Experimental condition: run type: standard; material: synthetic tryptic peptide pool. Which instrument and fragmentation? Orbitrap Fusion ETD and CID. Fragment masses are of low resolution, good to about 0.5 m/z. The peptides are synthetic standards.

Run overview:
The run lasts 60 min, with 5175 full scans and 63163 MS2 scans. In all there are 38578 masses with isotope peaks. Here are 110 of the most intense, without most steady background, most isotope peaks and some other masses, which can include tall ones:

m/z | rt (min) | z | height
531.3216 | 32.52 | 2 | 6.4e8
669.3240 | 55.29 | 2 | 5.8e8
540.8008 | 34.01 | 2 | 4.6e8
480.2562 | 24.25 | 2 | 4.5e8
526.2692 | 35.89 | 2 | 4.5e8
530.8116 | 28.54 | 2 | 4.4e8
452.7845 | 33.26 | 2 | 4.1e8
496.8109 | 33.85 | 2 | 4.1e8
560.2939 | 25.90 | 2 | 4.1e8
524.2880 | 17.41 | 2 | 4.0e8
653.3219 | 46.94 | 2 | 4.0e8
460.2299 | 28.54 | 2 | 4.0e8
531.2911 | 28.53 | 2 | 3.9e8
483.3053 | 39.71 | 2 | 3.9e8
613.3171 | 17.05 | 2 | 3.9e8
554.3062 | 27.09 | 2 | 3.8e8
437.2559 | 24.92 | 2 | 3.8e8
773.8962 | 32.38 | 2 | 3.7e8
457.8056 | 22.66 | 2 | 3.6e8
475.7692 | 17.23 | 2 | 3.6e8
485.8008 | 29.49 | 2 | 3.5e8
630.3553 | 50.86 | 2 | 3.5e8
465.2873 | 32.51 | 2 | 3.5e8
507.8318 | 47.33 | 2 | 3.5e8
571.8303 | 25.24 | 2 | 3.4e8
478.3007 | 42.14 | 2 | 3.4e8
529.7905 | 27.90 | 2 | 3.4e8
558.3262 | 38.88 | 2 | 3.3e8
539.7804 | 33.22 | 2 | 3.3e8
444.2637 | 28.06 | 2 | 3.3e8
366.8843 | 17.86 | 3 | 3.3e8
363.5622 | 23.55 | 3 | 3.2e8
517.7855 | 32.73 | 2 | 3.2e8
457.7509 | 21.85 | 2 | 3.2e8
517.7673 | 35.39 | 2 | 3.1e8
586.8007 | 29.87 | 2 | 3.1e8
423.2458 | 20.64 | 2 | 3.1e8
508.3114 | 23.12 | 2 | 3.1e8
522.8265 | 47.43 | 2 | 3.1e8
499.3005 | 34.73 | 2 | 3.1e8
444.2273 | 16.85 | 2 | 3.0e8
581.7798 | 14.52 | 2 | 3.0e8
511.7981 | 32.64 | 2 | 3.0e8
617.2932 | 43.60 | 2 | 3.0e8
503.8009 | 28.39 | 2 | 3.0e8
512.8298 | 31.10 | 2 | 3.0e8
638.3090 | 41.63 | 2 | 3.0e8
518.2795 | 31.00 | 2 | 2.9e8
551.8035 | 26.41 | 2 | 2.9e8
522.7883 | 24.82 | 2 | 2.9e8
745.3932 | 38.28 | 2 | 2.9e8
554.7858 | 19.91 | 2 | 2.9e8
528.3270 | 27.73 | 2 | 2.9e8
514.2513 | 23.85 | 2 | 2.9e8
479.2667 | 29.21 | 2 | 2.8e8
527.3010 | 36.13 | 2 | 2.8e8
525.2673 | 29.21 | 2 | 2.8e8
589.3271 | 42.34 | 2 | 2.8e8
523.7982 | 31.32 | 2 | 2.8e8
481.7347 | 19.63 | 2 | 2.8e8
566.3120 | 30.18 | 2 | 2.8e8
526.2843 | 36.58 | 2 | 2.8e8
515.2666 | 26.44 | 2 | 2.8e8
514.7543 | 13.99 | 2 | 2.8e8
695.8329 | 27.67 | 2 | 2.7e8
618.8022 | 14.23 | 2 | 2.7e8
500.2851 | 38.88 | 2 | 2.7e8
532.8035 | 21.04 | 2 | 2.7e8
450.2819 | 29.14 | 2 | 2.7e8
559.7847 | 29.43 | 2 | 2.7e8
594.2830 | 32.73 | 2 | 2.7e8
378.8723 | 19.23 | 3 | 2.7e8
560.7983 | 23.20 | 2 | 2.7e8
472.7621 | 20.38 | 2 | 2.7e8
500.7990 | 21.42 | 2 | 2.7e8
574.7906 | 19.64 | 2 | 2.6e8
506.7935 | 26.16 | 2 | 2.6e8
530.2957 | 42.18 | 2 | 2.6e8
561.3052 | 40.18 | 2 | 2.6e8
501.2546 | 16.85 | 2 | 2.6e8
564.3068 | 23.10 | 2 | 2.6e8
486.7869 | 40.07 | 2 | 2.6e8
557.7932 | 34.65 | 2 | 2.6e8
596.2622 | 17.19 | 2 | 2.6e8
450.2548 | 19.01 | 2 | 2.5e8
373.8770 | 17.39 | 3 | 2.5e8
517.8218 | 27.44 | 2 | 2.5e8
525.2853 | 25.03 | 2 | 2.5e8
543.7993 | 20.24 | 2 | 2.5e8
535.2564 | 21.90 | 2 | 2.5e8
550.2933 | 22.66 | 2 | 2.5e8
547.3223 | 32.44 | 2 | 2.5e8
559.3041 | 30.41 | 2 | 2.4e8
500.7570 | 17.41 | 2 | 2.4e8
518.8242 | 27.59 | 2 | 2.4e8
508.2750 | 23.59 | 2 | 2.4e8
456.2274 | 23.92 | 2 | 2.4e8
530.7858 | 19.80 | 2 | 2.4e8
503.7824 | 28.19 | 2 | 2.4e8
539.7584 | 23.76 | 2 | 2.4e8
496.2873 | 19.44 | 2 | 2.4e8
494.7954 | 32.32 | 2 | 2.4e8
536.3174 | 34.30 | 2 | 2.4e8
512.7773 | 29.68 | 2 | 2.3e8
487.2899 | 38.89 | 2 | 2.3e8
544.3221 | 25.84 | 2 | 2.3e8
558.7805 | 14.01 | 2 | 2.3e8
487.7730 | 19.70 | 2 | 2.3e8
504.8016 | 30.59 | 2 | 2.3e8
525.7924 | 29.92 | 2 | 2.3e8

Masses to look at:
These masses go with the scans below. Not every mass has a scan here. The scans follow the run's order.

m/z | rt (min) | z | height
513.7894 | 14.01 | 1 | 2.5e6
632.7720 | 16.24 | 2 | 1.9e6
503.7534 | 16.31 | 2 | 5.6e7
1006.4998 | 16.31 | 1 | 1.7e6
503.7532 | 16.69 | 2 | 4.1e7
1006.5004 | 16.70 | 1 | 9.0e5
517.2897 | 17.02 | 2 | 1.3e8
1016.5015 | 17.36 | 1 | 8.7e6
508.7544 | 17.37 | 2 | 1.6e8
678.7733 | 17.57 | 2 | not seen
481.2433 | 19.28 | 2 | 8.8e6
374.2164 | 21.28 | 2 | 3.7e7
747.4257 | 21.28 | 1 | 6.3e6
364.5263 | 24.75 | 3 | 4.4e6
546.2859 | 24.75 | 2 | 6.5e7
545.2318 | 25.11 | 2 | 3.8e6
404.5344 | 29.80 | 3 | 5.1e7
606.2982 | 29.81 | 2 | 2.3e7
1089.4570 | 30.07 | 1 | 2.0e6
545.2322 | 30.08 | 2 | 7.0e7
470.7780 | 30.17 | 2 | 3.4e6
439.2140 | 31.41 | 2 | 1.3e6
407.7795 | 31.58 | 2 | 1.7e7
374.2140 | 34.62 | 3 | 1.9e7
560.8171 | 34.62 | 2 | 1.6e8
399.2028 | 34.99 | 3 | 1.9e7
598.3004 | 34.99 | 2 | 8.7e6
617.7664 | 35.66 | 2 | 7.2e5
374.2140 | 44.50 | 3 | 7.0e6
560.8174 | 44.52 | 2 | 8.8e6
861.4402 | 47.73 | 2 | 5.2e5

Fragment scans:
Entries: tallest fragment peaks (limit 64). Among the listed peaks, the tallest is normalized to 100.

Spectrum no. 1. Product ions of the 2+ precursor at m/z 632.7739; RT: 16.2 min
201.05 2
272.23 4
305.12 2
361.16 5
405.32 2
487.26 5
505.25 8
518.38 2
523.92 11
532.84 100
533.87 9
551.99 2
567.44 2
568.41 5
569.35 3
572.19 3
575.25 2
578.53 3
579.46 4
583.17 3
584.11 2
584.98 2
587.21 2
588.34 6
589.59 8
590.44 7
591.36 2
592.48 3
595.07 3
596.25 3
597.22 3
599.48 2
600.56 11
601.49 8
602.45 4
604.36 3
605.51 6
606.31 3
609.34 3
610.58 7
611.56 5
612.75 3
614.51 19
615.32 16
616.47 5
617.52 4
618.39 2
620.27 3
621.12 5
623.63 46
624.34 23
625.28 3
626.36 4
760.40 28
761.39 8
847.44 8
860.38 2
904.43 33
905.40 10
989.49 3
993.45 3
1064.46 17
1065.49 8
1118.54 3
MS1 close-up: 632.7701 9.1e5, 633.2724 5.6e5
Annotation:
405.32,y3
760.40,y6
847.44,y7
904.43,y8
1064.46,y9
532.84,y9++
589.59,y10++
361.16,b3
505.25,b5
860.38,b8
989.49,b9
1118.54,b10
523.92,y9-H2O++
487.26,b5-H2O
623.63,parent-H2O++
761.39,y6 isotope
905.40,y8 isotope
1065.49,y9 isotope
Best candidate: SLC(cam)GSPEEEEK, 0.99

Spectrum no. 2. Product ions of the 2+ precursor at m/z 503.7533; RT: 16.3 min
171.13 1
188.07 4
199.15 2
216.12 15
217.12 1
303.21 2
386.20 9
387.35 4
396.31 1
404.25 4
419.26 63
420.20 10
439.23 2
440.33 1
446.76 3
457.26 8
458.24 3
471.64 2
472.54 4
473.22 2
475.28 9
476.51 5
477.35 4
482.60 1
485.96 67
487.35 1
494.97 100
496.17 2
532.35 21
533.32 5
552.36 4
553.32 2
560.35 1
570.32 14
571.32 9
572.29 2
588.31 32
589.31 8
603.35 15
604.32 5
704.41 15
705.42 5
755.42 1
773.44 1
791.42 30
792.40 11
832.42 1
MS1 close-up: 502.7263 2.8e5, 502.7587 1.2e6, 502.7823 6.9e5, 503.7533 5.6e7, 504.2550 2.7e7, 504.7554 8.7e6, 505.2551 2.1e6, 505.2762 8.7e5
Annotation:
419.26,y3
532.35,y4
603.35,y5
704.41,y6
791.42,y7
446.76,y8++
216.12,b2
303.21,b3
404.25,b4
475.28,b5
588.31,b6
832.42,b8
773.44,y7-H2O
199.15,b2-NH3
386.20,b4-H2O
457.26,b5-H2O
570.32,b6-H2O
188.07,a2
494.97,parent-H2O++
420.20,y3 isotope
533.32,y4 isotope
589.31,b6 isotope
604.32,y5 isotope
705.42,y6 isotope
792.40,y7 isotope
Best candidate: NTSTAIPM(ox)R, 0.99

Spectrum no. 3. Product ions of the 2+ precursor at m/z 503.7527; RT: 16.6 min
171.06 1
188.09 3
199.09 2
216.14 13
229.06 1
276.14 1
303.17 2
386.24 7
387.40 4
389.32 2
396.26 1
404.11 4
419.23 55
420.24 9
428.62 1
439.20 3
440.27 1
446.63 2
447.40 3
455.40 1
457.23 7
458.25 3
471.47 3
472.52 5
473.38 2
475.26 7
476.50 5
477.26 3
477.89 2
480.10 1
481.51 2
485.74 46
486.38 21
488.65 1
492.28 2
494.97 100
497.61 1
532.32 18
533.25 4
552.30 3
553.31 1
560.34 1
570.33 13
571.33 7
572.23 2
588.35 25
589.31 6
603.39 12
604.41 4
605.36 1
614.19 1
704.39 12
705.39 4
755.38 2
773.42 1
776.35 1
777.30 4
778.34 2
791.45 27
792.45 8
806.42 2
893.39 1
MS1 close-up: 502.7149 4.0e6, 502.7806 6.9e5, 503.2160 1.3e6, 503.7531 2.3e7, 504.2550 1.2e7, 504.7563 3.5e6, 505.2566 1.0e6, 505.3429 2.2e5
The same precursor as scan 2 and at about the same time. The peaks in common include scan 2's b4, b5, b6, y3, y4, y5, y6 and y7.
Annotation:
419.23,y3
532.32,y4
603.39,y5
704.39,y6
791.45,y7
216.14,b2
303.17,b3
404.11,b4
475.26,b5
588.35,b6
386.24,b4-H2O
457.23,b5-H2O
570.33,b6-H2O
188.09,a2
494.97,parent-H2O++
420.24,y3 isotope
533.25,y4 isotope
589.31,b6 isotope
604.41,y5 isotope
705.39,y6 isotope
792.45,y7 isotope
Best candidate: NTSTAIPM(ox)R, 0.99

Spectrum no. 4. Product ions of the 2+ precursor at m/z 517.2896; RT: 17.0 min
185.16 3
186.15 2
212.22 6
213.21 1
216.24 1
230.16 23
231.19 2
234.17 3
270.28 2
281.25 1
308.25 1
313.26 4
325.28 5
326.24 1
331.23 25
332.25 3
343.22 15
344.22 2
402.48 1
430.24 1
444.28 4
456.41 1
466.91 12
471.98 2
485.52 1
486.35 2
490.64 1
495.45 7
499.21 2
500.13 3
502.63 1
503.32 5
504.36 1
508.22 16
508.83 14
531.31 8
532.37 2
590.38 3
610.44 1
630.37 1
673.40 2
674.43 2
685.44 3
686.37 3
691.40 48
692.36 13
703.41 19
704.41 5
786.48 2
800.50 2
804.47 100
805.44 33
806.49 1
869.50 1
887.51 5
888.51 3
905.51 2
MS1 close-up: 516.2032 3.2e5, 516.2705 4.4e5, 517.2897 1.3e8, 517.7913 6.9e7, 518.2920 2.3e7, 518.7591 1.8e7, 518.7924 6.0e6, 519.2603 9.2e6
Annotation:
234.17,y2
331.23,y3
444.28,y4
531.31,y5
691.40,y6
804.47,y7
466.91,y8++
230.16,b2
343.22,b3
503.32,b4
590.38,b5
703.41,b6
800.50,b7
887.51,b8
313.26,y3-H2O
786.48,y7-H2O
212.22,b2-H2O
325.28,b3-H2O
486.35,b4-NH3
685.44,b6-H2O
508.22,parent-H2O++
504.36,b4 isotope
532.37,y5 isotope
692.36,y6 isotope
704.41,b6 isotope
805.44,y7 isotope
888.51,b8 isotope
Best candidate: TKIC(cam)SLPSK, 0.99

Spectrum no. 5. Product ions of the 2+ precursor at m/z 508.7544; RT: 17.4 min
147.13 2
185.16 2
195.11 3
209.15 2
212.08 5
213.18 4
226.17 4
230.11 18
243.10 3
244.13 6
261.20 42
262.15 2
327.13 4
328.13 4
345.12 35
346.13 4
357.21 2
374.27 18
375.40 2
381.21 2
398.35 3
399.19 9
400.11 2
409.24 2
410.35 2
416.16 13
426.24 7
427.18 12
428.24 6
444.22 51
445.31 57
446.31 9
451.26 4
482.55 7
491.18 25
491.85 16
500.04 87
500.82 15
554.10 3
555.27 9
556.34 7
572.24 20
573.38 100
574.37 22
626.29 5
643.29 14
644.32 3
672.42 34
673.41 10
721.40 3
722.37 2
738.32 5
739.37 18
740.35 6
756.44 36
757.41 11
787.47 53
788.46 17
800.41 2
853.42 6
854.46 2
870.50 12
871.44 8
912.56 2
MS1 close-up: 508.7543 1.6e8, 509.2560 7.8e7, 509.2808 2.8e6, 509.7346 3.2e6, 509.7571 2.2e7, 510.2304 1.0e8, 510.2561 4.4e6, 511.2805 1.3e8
Annotation:
147.13,y1
261.20,y2
374.27,y3
445.31,y4
573.38,y5
672.42,y6
787.47,y7
451.26,y8++
230.11,b2
345.12,b3
444.22,b4
572.24,b5
643.29,b6
756.44,b7
870.50,b8
243.10,y2-H2O
244.13,y2-NH3
357.21,y3-NH3
212.08,b2-H2O
327.13,b3-H2O
328.13,b3-NH3
426.24,b4-H2O
427.18,b4-NH3
555.27,b5-NH3
626.29,b6-NH3
738.32,b7-H2O
739.37,b7-NH3
853.42,b8-NH3
500.04,parent-H2O++
375.40,y3 isotope
446.31,y4 isotope
574.37,y5 isotope
644.32,b6 isotope
673.41,y6 isotope
740.35,b7-NH3 isotope
757.41,b7 isotope
788.46,y7 isotope
854.46,b8-NH3 isotope
Best candidate: DNDVQALNK, 0.99

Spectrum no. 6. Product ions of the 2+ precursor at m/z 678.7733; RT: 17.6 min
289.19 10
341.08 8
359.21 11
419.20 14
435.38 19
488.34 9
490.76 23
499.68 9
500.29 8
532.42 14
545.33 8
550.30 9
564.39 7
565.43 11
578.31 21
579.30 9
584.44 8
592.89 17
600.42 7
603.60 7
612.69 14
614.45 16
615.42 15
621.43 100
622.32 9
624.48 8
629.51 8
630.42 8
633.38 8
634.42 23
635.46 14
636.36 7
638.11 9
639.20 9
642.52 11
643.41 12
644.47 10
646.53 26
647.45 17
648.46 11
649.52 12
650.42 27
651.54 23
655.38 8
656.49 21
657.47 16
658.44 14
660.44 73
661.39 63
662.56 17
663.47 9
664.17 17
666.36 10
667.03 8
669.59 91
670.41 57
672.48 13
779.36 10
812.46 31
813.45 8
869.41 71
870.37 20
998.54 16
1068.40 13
Annotation:
289.19,y2
578.31,y4
812.46,y6
869.41,y7
435.38,y7++
998.54,y8
592.89,y9++
621.43,y10++
359.21,b3
488.34,b4
545.33,b5
642.52,b6
779.36,b7
1068.40,b9
341.08,b3-H2O
624.48,b6-H2O
669.59,parent-H2O++
579.30,y4 isotope
813.45,y6 isotope
870.37,y7 isotope
Best candidate: DGWEGPHC(cam)ENR, 0.99

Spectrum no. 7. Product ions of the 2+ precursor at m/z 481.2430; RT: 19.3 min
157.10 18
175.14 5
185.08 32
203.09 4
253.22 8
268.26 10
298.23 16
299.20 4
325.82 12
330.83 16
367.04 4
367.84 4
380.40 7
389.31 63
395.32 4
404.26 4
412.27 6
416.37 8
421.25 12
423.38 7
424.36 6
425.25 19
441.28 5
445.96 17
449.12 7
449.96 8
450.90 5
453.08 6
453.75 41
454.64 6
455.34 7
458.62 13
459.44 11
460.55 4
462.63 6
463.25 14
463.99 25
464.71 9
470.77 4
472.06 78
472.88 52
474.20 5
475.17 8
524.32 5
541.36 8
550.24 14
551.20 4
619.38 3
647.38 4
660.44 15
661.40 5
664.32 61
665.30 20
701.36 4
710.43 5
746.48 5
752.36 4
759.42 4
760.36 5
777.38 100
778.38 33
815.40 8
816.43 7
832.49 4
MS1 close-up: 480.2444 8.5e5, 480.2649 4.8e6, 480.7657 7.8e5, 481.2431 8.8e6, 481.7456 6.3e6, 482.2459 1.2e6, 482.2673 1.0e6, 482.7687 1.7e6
Annotation:
421.25,y3
550.24,y4
664.32,y5
777.38,y6
389.31,y6++
445.96,y7++
185.08,b2
298.23,b3
412.27,b4
541.36,b5
701.36,b6
815.40,b7
404.26,y3-NH3
759.42,y6-H2O
760.36,y6-NH3
395.32,b4-NH3
524.32,b5-NH3
157.10,a2
472.06,parent-H2O++
551.20,y4 isotope
665.30,y5 isotope
778.38,y6 isotope
Best candidate: ALLNEC(cam)NK, 0.99

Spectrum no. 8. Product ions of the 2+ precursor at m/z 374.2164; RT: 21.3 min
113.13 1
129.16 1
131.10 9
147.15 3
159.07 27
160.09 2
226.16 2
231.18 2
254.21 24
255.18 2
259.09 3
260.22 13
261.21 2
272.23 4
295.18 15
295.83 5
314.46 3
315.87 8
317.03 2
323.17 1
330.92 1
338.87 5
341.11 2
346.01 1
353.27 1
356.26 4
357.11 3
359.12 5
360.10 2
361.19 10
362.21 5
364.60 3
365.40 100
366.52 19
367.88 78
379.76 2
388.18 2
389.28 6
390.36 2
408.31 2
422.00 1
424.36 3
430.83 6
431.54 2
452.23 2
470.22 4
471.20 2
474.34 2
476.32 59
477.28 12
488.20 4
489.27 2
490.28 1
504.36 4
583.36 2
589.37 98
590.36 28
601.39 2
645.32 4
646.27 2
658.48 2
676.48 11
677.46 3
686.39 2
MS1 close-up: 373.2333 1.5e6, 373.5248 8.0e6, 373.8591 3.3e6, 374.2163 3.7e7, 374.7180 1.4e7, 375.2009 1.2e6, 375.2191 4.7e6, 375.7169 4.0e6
Annotation:
147.15,y1
260.22,y2
389.28,y3
476.32,y4
589.37,y5
295.18,y5++
676.48,y6
159.07,b2
272.23,b3
359.12,b4
488.20,b5
601.39,b6
254.21,b3-H2O
341.11,b4-H2O
470.22,b5-H2O
583.36,b6-H2O
131.10,a2
365.40,parent-H2O++
390.36,y3 isotope
471.20,b5-H2O isotope
477.28,y4 isotope
590.36,y5 isotope
677.46,y6 isotope
Best candidate: ASISELK, 0.95

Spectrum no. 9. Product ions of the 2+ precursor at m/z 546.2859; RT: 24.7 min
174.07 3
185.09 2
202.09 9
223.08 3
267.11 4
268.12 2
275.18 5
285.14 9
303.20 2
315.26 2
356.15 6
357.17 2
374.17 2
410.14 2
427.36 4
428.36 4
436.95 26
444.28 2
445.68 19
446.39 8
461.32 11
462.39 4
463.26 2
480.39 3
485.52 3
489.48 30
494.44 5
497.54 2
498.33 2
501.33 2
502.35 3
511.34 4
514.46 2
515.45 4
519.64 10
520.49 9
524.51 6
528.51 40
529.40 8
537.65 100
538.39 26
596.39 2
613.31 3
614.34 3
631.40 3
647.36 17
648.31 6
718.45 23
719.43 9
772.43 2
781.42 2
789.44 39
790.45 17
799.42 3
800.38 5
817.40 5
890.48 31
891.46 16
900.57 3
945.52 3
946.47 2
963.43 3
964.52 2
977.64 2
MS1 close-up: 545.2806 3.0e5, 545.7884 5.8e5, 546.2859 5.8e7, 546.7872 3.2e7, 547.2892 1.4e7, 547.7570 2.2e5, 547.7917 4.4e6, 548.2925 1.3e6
Annotation:
461.32,y3
647.36,y4
718.45,y5
789.44,y6
890.48,y7
445.68,y7++
977.64,y8
489.48,y8++
202.09,b2
303.20,b3
374.17,b4
631.40,b6
817.40,b7
945.52,b8
444.28,y3-NH3
772.43,y6-NH3
436.95,y7-H2O++
185.09,b2-NH3
285.14,b3-H2O
356.15,b4-H2O
613.31,b6-H2O
614.34,b6-NH3
799.42,b7-H2O
800.38,b7-NH3
174.07,a2
537.65,parent-H2O++
462.39,y3 isotope
648.31,y4 isotope
719.43,y5 isotope
790.45,y6 isotope
891.46,y7 isotope
946.47,b8 isotope
Best candidate: NSTAAWWKK, 0.99

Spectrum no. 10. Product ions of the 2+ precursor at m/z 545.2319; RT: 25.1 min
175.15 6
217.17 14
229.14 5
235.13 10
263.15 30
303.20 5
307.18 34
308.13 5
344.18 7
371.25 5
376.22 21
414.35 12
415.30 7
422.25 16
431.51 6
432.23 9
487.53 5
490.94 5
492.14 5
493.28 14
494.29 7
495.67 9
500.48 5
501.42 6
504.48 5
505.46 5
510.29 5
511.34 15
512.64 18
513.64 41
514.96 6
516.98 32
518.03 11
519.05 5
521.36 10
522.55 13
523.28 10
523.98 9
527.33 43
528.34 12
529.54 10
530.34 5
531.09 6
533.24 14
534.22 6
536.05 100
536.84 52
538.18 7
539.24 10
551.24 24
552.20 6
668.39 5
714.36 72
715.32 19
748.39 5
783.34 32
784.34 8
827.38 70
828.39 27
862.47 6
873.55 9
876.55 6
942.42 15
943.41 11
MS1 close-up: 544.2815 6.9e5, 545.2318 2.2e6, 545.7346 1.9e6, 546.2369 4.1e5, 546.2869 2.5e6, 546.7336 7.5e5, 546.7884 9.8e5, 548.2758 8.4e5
Annotation:
307.18,y2
422.25,y3
551.24,y4
714.36,y5
827.38,y6
414.35,y6++
942.42,y7
263.15,b2
376.22,b3
539.24,b4
668.39,b5
783.34,b6
943.41,b7
533.24,y4-H2O
521.36,b4-H2O
235.13,a2
536.05,parent-H2O++
552.20,y4 isotope
715.32,y5 isotope
784.34,b6 isotope
828.39,y6 isotope
Best candidate: FDLYEDC(cam)K, 0.99

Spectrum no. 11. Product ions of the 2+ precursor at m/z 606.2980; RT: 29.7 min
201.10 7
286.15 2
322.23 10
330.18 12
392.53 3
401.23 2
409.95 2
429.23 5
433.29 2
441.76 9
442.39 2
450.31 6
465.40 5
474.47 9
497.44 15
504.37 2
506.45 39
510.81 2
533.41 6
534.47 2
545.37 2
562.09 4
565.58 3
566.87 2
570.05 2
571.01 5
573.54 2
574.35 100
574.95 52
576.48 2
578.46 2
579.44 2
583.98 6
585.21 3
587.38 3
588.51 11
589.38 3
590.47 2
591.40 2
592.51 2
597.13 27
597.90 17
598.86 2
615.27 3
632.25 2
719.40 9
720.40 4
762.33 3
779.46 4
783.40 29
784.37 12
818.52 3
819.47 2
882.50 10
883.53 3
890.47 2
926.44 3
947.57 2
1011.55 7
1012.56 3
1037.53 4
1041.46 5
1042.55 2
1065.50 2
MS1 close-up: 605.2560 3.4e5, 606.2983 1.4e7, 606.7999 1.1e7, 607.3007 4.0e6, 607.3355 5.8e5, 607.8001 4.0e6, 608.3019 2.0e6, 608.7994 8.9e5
Annotation:
322.23,y2
450.31,y3
783.40,y5
882.50,y6
441.76,y6++
1011.55,y7
506.45,y7++
201.10,b2
330.18,b3
429.23,b4
615.27,b5
762.33,b6
890.47,b7
1037.53,b8
497.44,y7-H2O++
401.23,a4
587.38,a5
784.37,y5 isotope
883.53,y6 isotope
1012.56,y7 isotope
Best candidate: AEEVWM(ox)KFR, 0.99

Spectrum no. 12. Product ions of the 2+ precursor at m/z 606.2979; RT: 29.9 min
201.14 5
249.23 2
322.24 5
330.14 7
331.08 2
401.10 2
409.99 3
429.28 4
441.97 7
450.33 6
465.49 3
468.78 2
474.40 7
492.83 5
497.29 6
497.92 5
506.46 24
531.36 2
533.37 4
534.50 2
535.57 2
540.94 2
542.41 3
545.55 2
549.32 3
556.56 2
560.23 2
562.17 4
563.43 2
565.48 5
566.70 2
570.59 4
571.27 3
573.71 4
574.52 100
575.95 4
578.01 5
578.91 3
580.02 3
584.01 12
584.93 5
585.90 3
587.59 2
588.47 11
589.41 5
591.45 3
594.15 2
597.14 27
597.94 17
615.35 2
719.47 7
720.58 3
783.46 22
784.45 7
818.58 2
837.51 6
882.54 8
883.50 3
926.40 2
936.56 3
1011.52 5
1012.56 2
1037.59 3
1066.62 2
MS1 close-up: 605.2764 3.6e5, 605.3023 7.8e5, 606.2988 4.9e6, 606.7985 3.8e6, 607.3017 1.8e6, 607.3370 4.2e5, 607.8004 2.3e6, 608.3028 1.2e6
The same precursor as scan 11 and at about the same time. Recurring here: that scan's b5, b8, y2, y3, y5, y6, y7 and y7++.
Annotation:
322.24,y2
450.33,y3
783.46,y5
882.54,y6
1011.52,y7
506.46,y7++
201.14,b2
330.14,b3
429.28,b4
615.35,b5
1037.59,b8
597.14,parent-H2O++
784.45,y5 isotope
883.50,y6 isotope
1012.56,y7 isotope
Best candidate: AEEVWM(ox)KFR, 0.99

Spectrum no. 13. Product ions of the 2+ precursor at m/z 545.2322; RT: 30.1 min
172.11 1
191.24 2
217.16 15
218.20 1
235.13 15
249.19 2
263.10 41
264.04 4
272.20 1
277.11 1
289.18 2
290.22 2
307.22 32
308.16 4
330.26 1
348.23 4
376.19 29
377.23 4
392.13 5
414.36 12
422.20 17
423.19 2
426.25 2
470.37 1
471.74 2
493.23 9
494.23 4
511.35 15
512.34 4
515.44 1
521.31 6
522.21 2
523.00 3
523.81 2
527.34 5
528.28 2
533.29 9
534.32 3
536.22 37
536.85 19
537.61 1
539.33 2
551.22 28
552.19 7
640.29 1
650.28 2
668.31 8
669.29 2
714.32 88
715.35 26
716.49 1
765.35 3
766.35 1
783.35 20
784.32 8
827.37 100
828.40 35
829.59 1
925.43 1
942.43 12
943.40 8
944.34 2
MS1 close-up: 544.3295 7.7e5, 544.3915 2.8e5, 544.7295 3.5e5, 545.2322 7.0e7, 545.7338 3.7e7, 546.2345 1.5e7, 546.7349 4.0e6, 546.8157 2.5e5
Same precursor as scan 10, but 5 min later. Recurring here: scan 10's b7, y2, y3, y4, y5, y6, y6++ and y7.
Annotation:
307.22,y2
422.20,y3
551.22,y4
714.32,y5
827.37,y6
414.36,y6++
942.43,y7
263.10,b2
376.19,b3
539.33,b4
668.31,b5
783.35,b6
943.40,b7
289.18,y2-H2O
533.29,y4-H2O
521.31,b4-H2O
765.35,b6-H2O
235.13,a2
348.23,a3
511.35,a4
536.22,parent-H2O++
377.23,b3 isotope
423.19,y3 isotope
522.21,b4-H2O isotope
534.32,y4-H2O isotope
552.19,y4 isotope
669.29,b5 isotope
715.35,y5 isotope
766.35,b6-H2O isotope
784.32,b6 isotope
828.40,y6 isotope
944.34,b7 isotope
Best candidate: FDLYEDC(cam)K, 0.99

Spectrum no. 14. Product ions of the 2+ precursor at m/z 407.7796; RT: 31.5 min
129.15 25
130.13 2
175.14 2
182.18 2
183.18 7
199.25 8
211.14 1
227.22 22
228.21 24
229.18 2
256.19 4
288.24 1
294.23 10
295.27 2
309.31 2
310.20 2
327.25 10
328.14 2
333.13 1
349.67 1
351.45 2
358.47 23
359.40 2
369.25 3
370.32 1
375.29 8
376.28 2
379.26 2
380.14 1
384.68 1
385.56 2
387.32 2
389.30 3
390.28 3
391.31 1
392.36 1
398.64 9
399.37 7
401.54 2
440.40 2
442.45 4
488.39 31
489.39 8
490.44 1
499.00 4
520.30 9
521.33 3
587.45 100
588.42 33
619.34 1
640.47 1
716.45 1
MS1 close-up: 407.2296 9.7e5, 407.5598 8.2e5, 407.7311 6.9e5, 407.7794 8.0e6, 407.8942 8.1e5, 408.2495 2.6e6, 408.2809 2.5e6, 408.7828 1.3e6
Annotation:
375.29,y3
488.39,y4
587.45,y5
294.23,y5++
228.21,b2
327.25,b3
440.40,b4
309.31,b3-H2O
310.20,b3-NH3
398.64,parent-H2O++
376.28,y3 isotope
489.39,y4 isotope
588.42,y5 isotope
Best candidate: KVVISIR, 0.95

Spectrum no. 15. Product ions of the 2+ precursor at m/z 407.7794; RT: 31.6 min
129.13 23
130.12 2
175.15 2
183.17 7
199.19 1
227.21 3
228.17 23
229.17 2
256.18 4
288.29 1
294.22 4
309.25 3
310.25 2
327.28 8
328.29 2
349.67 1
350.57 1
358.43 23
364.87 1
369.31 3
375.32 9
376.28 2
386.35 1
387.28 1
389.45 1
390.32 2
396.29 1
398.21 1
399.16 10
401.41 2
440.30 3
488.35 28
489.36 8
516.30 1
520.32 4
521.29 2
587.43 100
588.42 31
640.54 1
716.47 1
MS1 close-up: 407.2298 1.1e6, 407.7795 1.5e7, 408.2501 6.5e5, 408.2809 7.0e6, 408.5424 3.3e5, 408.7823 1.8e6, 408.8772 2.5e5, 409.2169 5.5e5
Same precursor as scan 14 and at about the same time. The peaks in common include scan 14's b2, b3, b4, y3, y4, y5 and y5++.
Annotation:
375.32,y3
488.35,y4
587.43,y5
294.22,y5++
228.17,b2
327.28,b3
440.30,b4
309.25,b3-H2O
376.28,y3 isotope
489.36,y4 isotope
588.42,y5 isotope
Best candidate: KVVISIR, 0.99

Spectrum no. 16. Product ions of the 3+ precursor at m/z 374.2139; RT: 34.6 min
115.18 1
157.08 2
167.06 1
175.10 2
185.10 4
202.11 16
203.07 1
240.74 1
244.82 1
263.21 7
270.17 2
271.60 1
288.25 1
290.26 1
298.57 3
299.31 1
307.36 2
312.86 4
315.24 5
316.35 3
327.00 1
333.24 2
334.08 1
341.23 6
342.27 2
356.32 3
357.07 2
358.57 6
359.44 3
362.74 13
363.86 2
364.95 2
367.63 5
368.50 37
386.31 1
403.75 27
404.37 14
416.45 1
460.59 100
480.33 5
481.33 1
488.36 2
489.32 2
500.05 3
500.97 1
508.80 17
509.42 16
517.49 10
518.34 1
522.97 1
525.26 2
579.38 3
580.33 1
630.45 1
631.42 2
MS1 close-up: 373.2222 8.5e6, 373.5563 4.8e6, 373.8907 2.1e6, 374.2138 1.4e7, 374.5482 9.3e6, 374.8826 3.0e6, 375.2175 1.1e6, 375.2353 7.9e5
Annotation:
333.24,y2
480.33,y3
579.38,y4
403.75,y6++
460.59,y7++
517.49,y8++
202.11,b2
481.33,y3 isotope
580.33,y4 isotope
Best candidate: SNLARVFWK, 0.99

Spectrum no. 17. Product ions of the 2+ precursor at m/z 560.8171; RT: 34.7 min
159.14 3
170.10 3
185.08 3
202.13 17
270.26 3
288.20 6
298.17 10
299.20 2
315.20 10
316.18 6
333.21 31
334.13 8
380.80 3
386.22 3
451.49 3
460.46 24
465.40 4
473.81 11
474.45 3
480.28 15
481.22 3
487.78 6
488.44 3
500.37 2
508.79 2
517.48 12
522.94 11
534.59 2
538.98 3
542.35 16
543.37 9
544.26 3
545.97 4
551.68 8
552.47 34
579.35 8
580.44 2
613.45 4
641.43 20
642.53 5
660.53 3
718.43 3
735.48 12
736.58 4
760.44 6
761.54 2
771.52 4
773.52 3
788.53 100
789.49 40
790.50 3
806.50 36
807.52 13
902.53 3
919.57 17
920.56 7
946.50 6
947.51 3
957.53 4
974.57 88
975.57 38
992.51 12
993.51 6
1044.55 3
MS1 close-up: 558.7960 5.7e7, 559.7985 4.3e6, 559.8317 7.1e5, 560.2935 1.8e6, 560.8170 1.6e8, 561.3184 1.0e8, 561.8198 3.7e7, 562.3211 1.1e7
Same neutral mass as scan 16, at another charge and at about the same time. Recurring here: that scan's b2, y2, y3, y4, y7++ and y8++.
Annotation:
333.21,y2
480.28,y3
579.35,y4
735.48,y5
806.50,y6
919.57,y7
460.46,y7++
517.48,y8++
202.13,b2
315.20,b3
386.22,b4
542.35,b5
641.43,b6
788.53,b7
974.57,b8
718.43,y5-NH3
902.53,y7-NH3
185.08,b2-NH3
298.17,b3-NH3
771.52,b7-NH3
957.53,b8-NH3
613.45,a6
760.44,a7
159.14,imm(W)
481.22,y3 isotope
580.44,y4 isotope
642.53,b6 isotope
736.58,y5 isotope
789.49,b7 isotope
807.52,y6 isotope
920.56,y7 isotope
975.57,b8 isotope
Best candidate: SNLARVFWK, 0.99

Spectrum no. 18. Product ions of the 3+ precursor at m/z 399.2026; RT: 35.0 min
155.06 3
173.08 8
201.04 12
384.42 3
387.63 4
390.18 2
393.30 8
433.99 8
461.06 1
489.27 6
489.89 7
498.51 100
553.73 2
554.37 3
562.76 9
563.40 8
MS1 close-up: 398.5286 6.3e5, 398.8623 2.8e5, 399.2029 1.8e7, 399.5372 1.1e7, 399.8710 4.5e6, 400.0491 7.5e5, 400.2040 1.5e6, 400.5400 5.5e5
Relative to scan 11, the neutral mass is about 16.00 Da lighter. The peaks in common include scan 11's b2. Shifted by that mass, divided by the ion's charge: that scan's y6++ to 433.99, y7++ to 498.51.
Annotation:
384.42,y5++
433.99,y6++
498.51,y7++
562.76,y8++
201.04,b2
489.27,y7-H2O++
553.73,y8-H2O++
173.08,a2
393.30,parent-H2O+++
Best candidate: AEEVWMKFR, 0.98

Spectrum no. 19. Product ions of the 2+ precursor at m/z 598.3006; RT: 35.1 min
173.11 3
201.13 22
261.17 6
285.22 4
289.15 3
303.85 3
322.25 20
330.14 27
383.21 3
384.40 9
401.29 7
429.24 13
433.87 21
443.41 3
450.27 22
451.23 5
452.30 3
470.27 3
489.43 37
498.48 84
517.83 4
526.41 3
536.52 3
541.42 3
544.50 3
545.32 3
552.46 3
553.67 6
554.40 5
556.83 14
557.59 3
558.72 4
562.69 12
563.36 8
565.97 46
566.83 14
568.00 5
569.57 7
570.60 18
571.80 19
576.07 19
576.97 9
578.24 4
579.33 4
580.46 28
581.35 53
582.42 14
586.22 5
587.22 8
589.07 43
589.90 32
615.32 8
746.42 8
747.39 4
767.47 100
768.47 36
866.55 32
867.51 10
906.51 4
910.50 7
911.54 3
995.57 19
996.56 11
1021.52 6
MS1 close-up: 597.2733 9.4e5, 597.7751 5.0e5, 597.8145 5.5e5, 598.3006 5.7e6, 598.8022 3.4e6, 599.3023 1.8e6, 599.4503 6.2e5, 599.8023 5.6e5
Same neutral mass as scan 18, in a different charge state and at about the same time. The peaks in common include scan 18's b2, y5++, y6++ and y7++.
Annotation:
322.25,y2
450.27,y3
581.35,y4
767.47,y5
384.40,y5++
866.55,y6
433.87,y6++
995.57,y7
498.48,y7++
201.13,b2
330.14,b3
429.24,b4
615.32,b5
746.42,b6
1021.52,b8
489.43,y7-H2O++
173.11,a2
401.29,a4
589.07,parent-H2O++
451.23,y3 isotope
582.42,y4 isotope
747.39,b6 isotope
768.47,y5 isotope
867.51,y6 isotope
996.56,y7 isotope
Best candidate: AEEVWMKFR, 0.99

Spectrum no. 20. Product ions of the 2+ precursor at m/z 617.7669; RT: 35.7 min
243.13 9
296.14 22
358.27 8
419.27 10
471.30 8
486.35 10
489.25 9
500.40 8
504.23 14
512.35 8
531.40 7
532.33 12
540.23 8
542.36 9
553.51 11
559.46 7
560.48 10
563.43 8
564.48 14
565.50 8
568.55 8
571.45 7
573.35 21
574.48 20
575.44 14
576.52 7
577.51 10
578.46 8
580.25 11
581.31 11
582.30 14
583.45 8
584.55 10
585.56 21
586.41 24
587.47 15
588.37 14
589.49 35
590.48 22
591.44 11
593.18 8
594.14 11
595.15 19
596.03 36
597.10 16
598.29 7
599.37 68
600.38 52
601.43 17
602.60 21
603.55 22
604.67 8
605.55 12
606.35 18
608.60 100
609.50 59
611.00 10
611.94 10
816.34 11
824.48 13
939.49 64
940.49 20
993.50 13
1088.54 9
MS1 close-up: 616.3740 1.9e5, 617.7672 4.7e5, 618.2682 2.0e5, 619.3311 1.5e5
Annotation: no ion series assigned
Best candidate: no peptide assigned

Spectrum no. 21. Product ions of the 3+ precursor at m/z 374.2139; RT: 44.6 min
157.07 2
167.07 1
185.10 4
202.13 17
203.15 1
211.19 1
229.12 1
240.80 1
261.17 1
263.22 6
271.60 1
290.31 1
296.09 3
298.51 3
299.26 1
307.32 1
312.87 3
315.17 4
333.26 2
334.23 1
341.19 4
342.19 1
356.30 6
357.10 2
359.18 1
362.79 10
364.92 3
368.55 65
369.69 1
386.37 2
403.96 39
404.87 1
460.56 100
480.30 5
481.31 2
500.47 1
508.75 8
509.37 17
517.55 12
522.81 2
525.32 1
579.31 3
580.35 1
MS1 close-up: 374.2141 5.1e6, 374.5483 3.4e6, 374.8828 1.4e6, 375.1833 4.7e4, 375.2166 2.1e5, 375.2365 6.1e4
The same precursor as scan 16, but 10 min later. Recurring here: scan 16's b2, y3, y4, y6++, y7++ and y8++.
Annotation:
480.30,y3
579.31,y4
403.96,y6++
460.56,y7++
517.55,y8++
202.13,b2
481.31,y3 isotope
580.35,y4 isotope
Best candidate: SNLARVFWK, 0.99

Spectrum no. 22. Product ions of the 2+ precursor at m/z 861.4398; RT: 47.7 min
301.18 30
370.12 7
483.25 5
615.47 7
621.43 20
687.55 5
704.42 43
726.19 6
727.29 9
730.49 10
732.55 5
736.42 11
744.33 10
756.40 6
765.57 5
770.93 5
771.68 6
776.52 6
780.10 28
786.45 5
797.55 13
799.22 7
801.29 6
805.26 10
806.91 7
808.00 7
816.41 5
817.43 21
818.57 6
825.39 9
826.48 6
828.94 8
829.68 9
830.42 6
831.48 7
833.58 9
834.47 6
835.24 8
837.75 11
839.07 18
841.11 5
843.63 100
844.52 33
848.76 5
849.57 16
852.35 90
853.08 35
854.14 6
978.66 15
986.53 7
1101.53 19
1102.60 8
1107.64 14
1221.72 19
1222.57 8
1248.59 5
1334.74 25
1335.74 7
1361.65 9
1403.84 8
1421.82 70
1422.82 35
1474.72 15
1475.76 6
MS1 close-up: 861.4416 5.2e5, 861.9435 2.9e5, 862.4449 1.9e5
Annotation:
621.43,y5
736.42,y6
849.57,y7
978.66,y8
1107.64,y9
1221.72,y10
1334.74,y11
1421.82,y12
780.10,y13++
301.18,b2
615.47,b5
744.33,b6
986.53,b8
1101.53,b9
1248.59,b10
1361.65,b11
1474.72,b12
831.48,y7-H2O
1403.84,y12-H2O
770.93,y13-H2O++
370.12,b3-H2O
483.25,b4-H2O
727.29,b6-NH3
852.35,parent-H2O++
1102.60,b9 isotope
1222.57,y10 isotope
1335.74,y11 isotope
1422.82,y12 isotope
1475.76,b12 isotope
Best candidate: YHSLNEELDFLITK, 0.99

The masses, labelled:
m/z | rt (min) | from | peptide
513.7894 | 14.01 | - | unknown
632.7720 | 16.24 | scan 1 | SLC(cam)GSPEEEEK
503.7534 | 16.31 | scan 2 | NTSTAIPM(ox)R
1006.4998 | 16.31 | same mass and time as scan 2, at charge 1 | NTSTAIPM(ox)R
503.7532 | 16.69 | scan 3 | NTSTAIPM(ox)R
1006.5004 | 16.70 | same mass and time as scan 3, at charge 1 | NTSTAIPM(ox)R
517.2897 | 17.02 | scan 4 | TKIC(cam)SLPSK
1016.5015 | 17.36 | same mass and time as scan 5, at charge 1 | DNDVQALNK
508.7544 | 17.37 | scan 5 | DNDVQALNK
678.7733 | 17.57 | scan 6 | DGWEGPHC(cam)ENR
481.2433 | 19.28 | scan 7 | ALLNEC(cam)NK
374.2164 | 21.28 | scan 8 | ASISELK
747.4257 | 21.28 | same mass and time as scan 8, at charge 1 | ASISELK
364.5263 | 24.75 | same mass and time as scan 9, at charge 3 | NSTAAWWKK
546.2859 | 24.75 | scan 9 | NSTAAWWKK
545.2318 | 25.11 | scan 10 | FDLYEDC(cam)K
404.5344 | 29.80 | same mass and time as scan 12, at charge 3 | AEEVWM(ox)KFR
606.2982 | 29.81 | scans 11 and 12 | AEEVWM(ox)KFR
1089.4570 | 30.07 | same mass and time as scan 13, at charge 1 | FDLYEDC(cam)K
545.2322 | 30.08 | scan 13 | FDLYEDC(cam)K
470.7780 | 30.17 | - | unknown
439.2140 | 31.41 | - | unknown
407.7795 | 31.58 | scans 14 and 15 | KVVISIR
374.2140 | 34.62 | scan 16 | SNLARVFWK
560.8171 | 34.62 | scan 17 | SNLARVFWK
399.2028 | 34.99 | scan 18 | AEEVWMKFR
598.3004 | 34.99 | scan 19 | AEEVWMKFR
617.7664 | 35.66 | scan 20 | unknown
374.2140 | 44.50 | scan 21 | SNLARVFWK
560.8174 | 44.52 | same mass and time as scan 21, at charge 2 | SNLARVFWK
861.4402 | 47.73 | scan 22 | YHSLNEELDFLITK